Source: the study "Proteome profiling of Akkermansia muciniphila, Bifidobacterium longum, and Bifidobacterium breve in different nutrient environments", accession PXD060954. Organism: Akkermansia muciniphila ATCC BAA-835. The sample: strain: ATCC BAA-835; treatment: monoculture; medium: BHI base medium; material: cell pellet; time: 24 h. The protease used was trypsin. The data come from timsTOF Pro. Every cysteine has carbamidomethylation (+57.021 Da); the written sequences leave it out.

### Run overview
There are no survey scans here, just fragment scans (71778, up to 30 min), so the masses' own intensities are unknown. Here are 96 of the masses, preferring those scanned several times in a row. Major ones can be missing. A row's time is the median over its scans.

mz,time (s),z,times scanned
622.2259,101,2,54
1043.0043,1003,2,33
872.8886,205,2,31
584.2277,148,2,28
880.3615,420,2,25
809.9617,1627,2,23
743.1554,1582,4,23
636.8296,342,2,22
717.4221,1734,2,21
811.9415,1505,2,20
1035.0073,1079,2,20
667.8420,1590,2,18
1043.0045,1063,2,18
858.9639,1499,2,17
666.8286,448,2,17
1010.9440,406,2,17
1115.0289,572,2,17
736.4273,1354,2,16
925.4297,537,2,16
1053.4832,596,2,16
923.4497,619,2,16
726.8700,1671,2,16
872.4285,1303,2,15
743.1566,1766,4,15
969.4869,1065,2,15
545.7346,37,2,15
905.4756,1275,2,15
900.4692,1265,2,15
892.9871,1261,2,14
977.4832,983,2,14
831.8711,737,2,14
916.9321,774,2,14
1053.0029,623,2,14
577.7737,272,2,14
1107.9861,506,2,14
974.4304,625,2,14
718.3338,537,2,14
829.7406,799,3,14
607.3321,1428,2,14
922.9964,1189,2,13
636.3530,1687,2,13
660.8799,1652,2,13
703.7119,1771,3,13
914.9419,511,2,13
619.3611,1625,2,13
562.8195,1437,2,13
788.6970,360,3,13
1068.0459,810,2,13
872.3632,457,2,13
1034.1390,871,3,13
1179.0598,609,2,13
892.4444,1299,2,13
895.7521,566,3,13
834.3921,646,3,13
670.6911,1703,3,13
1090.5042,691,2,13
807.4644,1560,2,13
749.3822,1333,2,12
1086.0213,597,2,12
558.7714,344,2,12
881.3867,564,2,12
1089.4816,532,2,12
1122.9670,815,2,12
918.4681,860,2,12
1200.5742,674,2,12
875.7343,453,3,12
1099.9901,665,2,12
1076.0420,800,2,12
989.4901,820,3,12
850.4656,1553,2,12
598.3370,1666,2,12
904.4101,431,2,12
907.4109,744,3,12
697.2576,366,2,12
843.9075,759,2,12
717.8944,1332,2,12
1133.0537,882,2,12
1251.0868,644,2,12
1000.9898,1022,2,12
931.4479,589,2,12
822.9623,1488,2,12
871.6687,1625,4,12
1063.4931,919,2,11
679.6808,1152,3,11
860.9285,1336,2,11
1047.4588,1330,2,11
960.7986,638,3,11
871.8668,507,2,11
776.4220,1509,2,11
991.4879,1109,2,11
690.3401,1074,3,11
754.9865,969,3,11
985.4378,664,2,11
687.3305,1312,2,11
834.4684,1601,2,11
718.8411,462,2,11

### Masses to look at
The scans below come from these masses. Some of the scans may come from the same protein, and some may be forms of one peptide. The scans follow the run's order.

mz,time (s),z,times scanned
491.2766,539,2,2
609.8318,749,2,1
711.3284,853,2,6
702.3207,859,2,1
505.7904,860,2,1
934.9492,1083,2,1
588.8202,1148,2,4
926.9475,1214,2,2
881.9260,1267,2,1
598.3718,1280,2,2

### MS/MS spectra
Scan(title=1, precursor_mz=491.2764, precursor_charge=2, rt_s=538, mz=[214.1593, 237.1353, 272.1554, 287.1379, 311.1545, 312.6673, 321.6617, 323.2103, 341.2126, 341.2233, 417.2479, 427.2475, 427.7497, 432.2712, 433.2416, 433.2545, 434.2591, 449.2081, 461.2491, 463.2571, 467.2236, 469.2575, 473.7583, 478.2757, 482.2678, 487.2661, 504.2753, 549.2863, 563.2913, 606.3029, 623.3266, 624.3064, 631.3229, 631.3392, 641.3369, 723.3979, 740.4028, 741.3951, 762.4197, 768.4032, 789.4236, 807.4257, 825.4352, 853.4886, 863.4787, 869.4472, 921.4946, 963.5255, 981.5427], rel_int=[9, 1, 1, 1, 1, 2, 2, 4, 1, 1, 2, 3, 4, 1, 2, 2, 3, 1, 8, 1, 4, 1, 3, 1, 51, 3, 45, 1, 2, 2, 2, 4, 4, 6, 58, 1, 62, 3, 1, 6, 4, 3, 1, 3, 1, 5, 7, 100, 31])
Top hit: QIVHSLER
Confidence: 99%
From: MotA/TolQ/ExbB proton channel (Amuc_0287, B2UMS3)
Fragment matches:
237.1353 → int(VH)
287.1379 → y2-NH3
323.2103 → b3-H2O
341.2233 → b3
417.2479 → y3
427.2475 → y7^2
461.2491 → b4-NH3
478.2757 → b4
482.2678 → precursor-H2O^2
504.2753 → y4
623.3266 → y5-H2O
624.3064 → y5-NH3
641.3369 → y5
740.4028 → y6
789.4236 → b7-H2O
807.4257 → b7
853.4886 → y7
981.5427 → precursor
Probably co-isolated: LTHDELVR, 2+, precursor 491.77. Ions: b4 467.2236, y5 631.3392, y6 768.4032, y7 869.4472

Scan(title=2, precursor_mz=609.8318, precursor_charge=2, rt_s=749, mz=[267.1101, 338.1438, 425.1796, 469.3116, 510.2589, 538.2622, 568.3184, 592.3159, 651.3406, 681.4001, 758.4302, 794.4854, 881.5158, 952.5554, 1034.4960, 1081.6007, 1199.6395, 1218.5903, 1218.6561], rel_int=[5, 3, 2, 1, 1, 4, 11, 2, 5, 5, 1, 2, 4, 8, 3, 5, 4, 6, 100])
Top hit: HEASILPGPAAR
Confidence: 99%
From: MotA/TolQ/ExbB proton channel (Amuc_0287, B2UMS3)
Fragment matches:
267.1101 → b2
338.1438 → b3
425.1796 → b4
538.2622 → b5
568.3184 → y6
651.3406 → b6
681.4001 → y7
794.4854 → y8
881.5158 → y9
952.5554 → y10
1081.6007 → y11
1218.6561 → precursor

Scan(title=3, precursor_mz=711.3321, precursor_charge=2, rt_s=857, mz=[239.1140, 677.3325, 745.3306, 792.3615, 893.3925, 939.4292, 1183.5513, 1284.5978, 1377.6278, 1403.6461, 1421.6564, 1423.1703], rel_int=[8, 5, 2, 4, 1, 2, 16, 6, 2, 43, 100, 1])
Top hit: AGTEAVCLVCDAR
Confidence: 60%
Alternatives: anything else (40%)
From: MotA/TolQ/ExbB proton channel (Amuc_0287, B2UMS3), if the peptide is right
Fragment matches:
893.3925 → y7
1421.6564 → precursor

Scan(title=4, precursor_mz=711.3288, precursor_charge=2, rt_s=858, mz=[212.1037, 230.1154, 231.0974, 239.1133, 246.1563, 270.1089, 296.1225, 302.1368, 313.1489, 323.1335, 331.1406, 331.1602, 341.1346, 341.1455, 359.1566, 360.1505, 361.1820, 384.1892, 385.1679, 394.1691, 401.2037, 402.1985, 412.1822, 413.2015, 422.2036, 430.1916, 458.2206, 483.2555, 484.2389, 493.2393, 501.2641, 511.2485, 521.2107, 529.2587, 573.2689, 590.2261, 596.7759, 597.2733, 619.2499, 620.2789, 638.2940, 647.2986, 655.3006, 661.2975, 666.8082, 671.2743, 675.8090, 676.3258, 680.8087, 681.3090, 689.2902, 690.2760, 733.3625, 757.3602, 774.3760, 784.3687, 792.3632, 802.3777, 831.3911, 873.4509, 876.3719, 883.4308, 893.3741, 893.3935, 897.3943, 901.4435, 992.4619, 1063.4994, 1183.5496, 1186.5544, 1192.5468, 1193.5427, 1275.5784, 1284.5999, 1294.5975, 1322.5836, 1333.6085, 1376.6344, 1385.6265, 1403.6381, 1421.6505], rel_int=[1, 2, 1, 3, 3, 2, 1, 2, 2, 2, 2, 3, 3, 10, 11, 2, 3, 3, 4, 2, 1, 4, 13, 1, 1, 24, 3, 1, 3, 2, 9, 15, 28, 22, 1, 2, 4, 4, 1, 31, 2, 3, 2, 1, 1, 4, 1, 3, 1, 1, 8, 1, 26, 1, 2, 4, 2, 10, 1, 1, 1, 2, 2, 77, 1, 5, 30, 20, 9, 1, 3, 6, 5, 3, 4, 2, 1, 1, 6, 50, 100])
Top hit: AGTEAVCLVCDAR
Confidence: 99%
From: MotA/TolQ/ExbB proton channel (Amuc_0287, B2UMS3)
Fragment matches:
212.1037 → b3-H2O
230.1154 → b3
231.0974 → int(TE)
246.1563 → y2
331.1406 → int(AVC)
331.1602 → a4
341.1455 → b4-H2O
359.1566 → b4
361.1820 → y3
401.2037 → int(TEAV)
402.1985 → a5
412.1822 → b5-H2O
430.1916 → b5
501.2641 → a6
511.2485 → b6-H2O
521.2107 → y4
529.2587 → b6
596.7759 → y10^2
597.2733 → y10^2 iso1
620.2789 → y5
638.2940 → y11-H2O^2
647.2986 → y11^2
661.2975 → a7
666.8082 → y12-H2O^2
671.2743 → b7-H2O
675.8090 → y12^2
689.2902 → b7
733.3625 → y6
774.3760 → a8
784.3687 → b8-H2O
802.3777 → b8
873.4509 → a9
876.3719 → y7-NH3
883.4308 → b9-H2O
893.3935 → y7
901.4435 → b9
992.4619 → y8
1063.4994 → y9
1192.5468 → y10
1275.5784 → y11-H2O
1421.6505 → precursor

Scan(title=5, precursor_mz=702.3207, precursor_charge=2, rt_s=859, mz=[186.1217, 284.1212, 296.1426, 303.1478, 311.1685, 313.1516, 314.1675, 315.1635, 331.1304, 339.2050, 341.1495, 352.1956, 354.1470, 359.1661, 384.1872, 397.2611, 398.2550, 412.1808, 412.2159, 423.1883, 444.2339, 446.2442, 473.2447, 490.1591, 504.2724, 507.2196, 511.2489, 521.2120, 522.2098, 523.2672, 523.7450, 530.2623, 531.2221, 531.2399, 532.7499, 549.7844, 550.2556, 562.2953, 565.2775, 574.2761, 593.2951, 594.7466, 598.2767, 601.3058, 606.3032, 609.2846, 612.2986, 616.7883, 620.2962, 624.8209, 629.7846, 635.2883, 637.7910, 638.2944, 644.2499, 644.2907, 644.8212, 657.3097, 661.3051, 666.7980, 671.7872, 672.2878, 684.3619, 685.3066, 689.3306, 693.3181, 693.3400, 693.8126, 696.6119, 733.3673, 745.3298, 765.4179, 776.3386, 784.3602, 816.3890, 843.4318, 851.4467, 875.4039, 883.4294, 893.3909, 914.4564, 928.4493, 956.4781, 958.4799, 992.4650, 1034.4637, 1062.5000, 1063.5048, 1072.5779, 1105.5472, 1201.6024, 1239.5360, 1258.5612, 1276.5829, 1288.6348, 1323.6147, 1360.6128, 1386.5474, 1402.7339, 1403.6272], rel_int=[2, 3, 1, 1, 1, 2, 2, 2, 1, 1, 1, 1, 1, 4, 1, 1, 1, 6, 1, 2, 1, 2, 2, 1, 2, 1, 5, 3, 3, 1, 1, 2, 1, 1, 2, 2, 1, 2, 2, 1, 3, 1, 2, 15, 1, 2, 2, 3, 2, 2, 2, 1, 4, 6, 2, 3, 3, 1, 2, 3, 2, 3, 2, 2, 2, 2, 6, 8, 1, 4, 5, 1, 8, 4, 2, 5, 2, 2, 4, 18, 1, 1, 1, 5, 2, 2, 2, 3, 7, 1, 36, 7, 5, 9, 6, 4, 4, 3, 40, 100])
Compared with scan 4, this peptide measures about 18.02 Da lighter. Shared peaks include scan 4's y4, y6, y7, y8 and y9. Shifted by that mass: that scan's b4 to 341.1495, b5 to 412.1808, b6 to 511.2489, b8 to 784.3602, b9 to 883.4294.
Top hit: AGT[Dehydrated]EAVCLVCDAR
Confidence: 65%
Alternatives: AGTE[Dehydrated]AVCLVCDAR (25%)
From: MotA/TolQ/ExbB proton channel (Amuc_0287, B2UMS3)
Fragment matches (first sequence):
313.1516 → a4
341.1495 → b4
384.1872 → a5
412.1808 → b5
511.2489 → b6
521.2120 → y4
523.7450 → y9-NH3^2
629.7846 → y11-NH3^2
638.2944 → y11^2
666.7980 → y12^2
693.3181 → precursor-H2O^2
693.8126 → precursor-NH3^2
733.3673 → y6
784.3602 → b8
883.4294 → b9
893.3909 → y7
992.4650 → y8
1063.5048 → y9
1258.5612 → y11-NH3
1403.6272 → precursor

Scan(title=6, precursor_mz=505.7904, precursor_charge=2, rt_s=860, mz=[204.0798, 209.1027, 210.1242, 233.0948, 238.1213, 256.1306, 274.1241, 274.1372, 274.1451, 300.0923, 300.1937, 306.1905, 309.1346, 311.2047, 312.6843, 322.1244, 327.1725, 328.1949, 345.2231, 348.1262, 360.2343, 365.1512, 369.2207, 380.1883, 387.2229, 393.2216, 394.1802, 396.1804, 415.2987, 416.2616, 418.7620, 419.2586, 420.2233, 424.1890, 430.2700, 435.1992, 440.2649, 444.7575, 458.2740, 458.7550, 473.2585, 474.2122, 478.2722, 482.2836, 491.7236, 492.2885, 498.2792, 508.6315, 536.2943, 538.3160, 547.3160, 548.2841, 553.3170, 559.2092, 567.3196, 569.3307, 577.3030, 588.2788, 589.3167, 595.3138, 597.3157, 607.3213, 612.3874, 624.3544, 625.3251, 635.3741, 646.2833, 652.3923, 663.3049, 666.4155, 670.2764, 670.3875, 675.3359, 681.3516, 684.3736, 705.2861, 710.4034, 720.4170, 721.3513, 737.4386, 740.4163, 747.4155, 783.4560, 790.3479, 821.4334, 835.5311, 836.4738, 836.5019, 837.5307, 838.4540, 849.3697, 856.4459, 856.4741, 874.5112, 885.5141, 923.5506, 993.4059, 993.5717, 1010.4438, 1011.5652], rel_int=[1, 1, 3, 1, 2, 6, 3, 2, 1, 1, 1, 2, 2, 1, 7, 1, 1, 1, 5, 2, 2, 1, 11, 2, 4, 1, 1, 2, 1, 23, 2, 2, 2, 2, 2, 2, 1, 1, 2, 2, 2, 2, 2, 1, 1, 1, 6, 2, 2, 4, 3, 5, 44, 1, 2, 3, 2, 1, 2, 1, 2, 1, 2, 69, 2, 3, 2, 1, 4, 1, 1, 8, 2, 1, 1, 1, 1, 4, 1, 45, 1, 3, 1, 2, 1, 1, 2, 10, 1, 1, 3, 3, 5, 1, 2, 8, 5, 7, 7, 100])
Top hit: SSVLAHAGLR
Confidence: 99%
From: MotA/TolQ/ExbB proton channel (Amuc_0287, B2UMS3)
Fragment matches:
209.1027 → int(AH)
256.1306 → b3-H2O
274.1372 → b3
312.6843 → y6^2
328.1949 → y3-NH3
345.2231 → y3
369.2207 → y7^2
387.2229 → b4
393.2216 → int(LAHA)
416.2616 → y4
418.7620 → y8^2
536.2943 → y5-NH3
553.3170 → y5
567.3196 → a6
577.3030 → b6-H2O
595.3138 → b6
607.3213 → y6-NH3
624.3544 → y6
720.4170 → y7-NH3
737.4386 → y7
836.4738 → b9
836.5019 → y8
923.5506 → y9

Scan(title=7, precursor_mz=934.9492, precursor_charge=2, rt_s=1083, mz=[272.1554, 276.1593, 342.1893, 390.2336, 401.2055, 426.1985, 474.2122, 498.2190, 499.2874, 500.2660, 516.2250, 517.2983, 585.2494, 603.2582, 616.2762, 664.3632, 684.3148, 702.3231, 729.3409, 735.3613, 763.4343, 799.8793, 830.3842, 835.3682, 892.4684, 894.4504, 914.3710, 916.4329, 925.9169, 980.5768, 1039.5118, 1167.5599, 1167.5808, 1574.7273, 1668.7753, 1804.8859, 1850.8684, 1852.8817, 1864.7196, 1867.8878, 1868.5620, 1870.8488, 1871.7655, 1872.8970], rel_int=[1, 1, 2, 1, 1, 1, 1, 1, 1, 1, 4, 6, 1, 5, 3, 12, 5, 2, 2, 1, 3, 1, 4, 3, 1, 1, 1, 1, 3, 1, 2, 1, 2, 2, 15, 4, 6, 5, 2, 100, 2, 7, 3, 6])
Top hit: TVAEDSVQM[Oxidation]EVFQIEK
Confidence: 99%
From: MotA/TolQ/ExbB proton channel (Amuc_0287, B2UMS3)
Fragment matches:
272.1554 → b3
276.1593 → y2
401.2055 → b4
498.2190 → b5-H2O
499.2874 → y4-H2O
500.2660 → y4-NH3
516.2250 → b5
517.2983 → y4
585.2494 → b6-H2O
603.2582 → b6
664.3632 → y5
684.3148 → b7-H2O
702.3231 → b7
763.4343 → y6
830.3842 → b8
892.4684 → y7
1039.5118 → y8
1167.5808 → y9
1668.7753 → y14

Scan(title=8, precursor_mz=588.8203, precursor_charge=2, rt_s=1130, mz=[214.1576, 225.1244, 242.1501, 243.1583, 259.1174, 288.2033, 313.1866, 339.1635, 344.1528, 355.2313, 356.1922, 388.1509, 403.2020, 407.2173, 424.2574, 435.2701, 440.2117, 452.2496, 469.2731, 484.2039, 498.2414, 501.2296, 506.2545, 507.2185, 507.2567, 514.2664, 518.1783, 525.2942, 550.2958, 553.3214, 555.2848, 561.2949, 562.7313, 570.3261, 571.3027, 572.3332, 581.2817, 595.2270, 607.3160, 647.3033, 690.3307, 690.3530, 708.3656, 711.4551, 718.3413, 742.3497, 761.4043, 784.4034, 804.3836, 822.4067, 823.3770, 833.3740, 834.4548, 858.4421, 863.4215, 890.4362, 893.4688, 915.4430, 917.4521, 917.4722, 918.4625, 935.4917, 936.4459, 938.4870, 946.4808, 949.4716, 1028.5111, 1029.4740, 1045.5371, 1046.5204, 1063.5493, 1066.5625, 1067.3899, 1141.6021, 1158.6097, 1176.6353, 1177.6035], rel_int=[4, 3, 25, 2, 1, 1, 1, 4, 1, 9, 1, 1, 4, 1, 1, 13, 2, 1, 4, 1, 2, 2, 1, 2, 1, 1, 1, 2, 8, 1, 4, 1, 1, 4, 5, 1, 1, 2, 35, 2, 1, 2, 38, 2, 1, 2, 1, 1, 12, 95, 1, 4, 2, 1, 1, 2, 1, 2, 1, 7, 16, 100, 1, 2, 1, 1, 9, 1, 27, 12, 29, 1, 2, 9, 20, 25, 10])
Top hit: IQINTGDFLR
Confidence: 99%
From: MotA/TolQ/ExbB proton channel (Amuc_0287, B2UMS3)
Fragment matches:
214.1576 → a2
225.1244 → b2-NH3
242.1501 → b2
288.2033 → y2
355.2313 → b3
356.1922 → int(QIN)
435.2701 → y3
452.2496 → b4-NH3
469.2731 → b4
550.2958 → y4
570.3261 → b5
607.3160 → y5
690.3530 → y6-H2O
708.3656 → y6
822.4067 → y7
917.4722 → y8-H2O
918.4625 → y8-NH3
935.4917 → y8
1045.5371 → y9-H2O
1046.5204 → y9-NH3
1063.5493 → y9
1176.6353 → precursor

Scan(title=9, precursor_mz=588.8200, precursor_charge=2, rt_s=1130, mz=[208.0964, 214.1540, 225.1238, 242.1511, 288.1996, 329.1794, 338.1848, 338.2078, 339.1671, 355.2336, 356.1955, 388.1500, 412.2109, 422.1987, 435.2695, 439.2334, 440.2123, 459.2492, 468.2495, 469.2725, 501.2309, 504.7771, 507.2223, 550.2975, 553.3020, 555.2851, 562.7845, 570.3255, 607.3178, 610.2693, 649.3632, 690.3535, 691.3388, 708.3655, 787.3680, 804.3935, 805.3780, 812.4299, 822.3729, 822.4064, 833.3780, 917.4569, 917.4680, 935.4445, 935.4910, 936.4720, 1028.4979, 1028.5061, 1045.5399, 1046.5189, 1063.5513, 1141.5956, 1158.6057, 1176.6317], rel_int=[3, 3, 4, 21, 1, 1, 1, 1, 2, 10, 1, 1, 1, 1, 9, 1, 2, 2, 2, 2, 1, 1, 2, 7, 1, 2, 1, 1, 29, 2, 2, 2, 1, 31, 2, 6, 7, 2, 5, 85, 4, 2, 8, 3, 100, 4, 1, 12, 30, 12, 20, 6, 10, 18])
Same precursor as scan 8 and at about the same time. The peaks in common include that scan's y2, y3, y4, y5, y6, y7, y8 and y9.
Top hit: IQINTGDFLR
Confidence: 99%
From: MotA/TolQ/ExbB proton channel (Amuc_0287, B2UMS3)
Fragment matches:
214.1540 → a2
225.1238 → b2-NH3
242.1511 → b2
288.1996 → y2
329.1794 → int(INT)
338.2078 → b3-NH3
355.2336 → b3
435.2695 → y3
459.2492 → y8-H2O^2
468.2495 → y8^2
469.2725 → b4
550.2975 → y4
553.3020 → b5-NH3
570.3255 → b5
607.3178 → y5
690.3535 → y6-H2O
691.3388 → y6-NH3
708.3655 → y6
804.3935 → y7-H2O
805.3780 → y7-NH3
822.4064 → y7
935.4910 → y8
1045.5399 → y9-H2O
1046.5189 → y9-NH3
1063.5513 → y9
1176.6317 → precursor

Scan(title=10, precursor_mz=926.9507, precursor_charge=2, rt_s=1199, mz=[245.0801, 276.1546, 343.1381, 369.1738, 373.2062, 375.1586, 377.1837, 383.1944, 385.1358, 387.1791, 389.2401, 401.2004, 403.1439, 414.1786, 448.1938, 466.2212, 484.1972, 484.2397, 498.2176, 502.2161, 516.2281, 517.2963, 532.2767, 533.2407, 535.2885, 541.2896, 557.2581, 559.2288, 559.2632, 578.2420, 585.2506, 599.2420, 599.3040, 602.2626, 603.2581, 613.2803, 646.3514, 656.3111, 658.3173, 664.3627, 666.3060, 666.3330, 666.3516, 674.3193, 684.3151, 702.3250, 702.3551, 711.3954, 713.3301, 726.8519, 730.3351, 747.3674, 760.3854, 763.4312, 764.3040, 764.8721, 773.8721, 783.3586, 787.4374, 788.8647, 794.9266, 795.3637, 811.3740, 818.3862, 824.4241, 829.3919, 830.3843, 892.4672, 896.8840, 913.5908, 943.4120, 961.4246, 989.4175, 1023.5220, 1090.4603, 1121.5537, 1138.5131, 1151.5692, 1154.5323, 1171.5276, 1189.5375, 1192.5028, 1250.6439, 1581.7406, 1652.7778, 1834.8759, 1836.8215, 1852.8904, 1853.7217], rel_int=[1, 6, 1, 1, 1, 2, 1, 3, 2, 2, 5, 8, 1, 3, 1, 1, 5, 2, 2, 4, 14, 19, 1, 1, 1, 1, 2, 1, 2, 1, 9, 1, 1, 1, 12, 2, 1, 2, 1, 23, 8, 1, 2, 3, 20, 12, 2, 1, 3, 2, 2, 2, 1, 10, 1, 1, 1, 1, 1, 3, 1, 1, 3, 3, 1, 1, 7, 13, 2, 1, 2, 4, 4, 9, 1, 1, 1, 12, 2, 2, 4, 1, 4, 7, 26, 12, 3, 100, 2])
Relative to scan 7, the neutral mass is about 16.00 Da lighter. Recurring here: scan 7's b6, b7, b8, y2, y4, y5, y6 and y7. Moved by the same mass: scan 7's y8 to 1023.5220, y9 to 1151.5692, y14 to 1652.7778.
Top hit: TVAEDSVQMEVFQIEK
Confidence: 99%
From: MotA/TolQ/ExbB proton channel (Amuc_0287, B2UMS3)
Fragment matches:
276.1546 → y2
373.2062 → a4
383.1944 → b4-H2O
389.2401 → y3
401.2004 → b4
403.1439 → int(AEDS)
498.2176 → b5-H2O
516.2281 → b5
517.2963 → y4
585.2506 → b6-H2O
603.2581 → b6
646.3514 → y5-H2O
664.3627 → y5
684.3151 → b7-H2O
702.3250 → b7
726.8519 → y12^2
763.4312 → y6
818.3862 → y14-NH3^2
830.3843 → b8
892.4672 → y7
943.4120 → b9-H2O
961.4246 → b9
1023.5220 → y8
1090.4603 → b10
1151.5692 → y9
1171.5276 → b11-H2O
1189.5375 → b11
1250.6439 → y10
1581.7406 → y13
1652.7778 → y14
1852.8904 → precursor

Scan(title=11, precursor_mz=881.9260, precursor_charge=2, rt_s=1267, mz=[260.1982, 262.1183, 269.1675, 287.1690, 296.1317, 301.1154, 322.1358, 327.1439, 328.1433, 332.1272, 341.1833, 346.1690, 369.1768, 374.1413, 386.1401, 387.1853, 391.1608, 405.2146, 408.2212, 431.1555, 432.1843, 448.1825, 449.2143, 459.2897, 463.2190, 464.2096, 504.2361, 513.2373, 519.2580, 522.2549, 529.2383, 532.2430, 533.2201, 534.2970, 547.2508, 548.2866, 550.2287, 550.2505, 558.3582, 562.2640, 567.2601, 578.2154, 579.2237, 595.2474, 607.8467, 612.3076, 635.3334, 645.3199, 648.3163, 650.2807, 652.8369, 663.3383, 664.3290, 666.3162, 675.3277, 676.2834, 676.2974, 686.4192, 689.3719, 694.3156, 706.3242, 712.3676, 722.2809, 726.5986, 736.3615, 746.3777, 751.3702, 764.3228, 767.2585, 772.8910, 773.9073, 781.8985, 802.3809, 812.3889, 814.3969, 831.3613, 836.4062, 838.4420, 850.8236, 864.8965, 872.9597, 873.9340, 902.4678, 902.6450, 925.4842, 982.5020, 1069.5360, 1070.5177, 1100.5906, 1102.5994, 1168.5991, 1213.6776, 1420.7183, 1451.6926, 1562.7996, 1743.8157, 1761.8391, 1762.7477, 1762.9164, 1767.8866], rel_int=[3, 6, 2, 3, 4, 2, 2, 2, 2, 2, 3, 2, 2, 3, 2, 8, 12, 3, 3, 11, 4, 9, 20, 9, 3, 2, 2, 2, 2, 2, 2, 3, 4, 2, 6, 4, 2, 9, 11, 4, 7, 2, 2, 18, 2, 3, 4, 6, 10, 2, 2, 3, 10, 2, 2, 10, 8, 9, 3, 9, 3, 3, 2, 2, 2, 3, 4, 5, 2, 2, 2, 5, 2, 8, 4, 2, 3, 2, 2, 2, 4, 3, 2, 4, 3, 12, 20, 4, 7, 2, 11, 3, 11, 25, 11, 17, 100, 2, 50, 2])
Top hit: FNEGFVSGLYTVGNMK
Confidence: 99%
From: Metallophosphoesterase (Amuc_1803, B2UN10)
Fragment matches:
262.1183 → b2
301.1154 → int(NEG)
391.1608 → b3
431.1555 → b4-NH3
432.1843 → y4-NH3
448.1825 → b4
449.2143 → y4
548.2866 → y5
578.2154 → b5-NH3
595.2474 → b5
694.3156 → b6
751.3702 → y14^2
764.3228 → b7-NH3
812.3889 → y7
925.4842 → y8
982.5020 → y9
1069.5360 → y10
1168.5991 → y11

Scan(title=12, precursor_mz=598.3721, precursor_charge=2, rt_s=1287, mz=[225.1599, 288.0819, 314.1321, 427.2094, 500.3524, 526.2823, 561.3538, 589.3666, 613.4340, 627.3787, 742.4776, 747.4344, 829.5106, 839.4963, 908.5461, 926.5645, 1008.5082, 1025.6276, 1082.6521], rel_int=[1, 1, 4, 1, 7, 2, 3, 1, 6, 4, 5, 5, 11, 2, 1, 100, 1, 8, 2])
Top hit: IGVPSEIVLIR
Confidence: 99%
From: Metallophosphoesterase (Amuc_1803, B2UN10)
Fragment matches:
314.1321 → int(PSE)
500.3524 → y4
526.2823 → int(PSEIV)
589.3666 → precursor-H2O^2
613.4340 → y5
742.4776 → y6
829.5106 → y7
908.5461 → b9
926.5645 → y8
1025.6276 → y9
1082.6521 → y10

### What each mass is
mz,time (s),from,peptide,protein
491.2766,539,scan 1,QIVHSLER,MotA/TolQ/ExbB proton channel (B2UMS3)
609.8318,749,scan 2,HEASILPGPAAR,MotA/TolQ/ExbB proton channel (B2UMS3)
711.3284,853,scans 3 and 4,AGTEAVCLVCDAR,MotA/TolQ/ExbB proton channel (B2UMS3)
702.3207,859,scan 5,AGT[Dehydrated]EAVCLVCDAR (site uncertain),MotA/TolQ/ExbB proton channel (B2UMS3)
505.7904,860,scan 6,SSVLAHAGLR,MotA/TolQ/ExbB proton channel (B2UMS3)
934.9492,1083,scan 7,TVAEDSVQM[Oxidation]EVFQIEK,MotA/TolQ/ExbB proton channel (B2UMS3)
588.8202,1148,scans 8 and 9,IQINTGDFLR,MotA/TolQ/ExbB proton channel (B2UMS3)
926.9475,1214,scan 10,TVAEDSVQMEVFQIEK,MotA/TolQ/ExbB proton channel (B2UMS3)
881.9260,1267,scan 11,FNEGFVSGLYTVGNMK,Metallophosphoesterase (B2UN10)
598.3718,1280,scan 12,IGVPSEIVLIR,Metallophosphoesterase (B2UN10)

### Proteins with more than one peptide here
- Scans 1, 2, 4, 5, 6, 7, 8, 9 and 10: 6 peptides of MotA/TolQ/ExbB proton channel (Amuc_0287, B2UMS3). These scans cover residues 36-45, 61-72, 75-84, 90-105 and 182-202 of its 216 residues. Scan 3 may belong here too.
- Scans 11 and 12: 2 peptides of Metallophosphoesterase (Amuc_1803, B2UN10). These scans cover residues 332-347 and 364-374 of its 378 residues.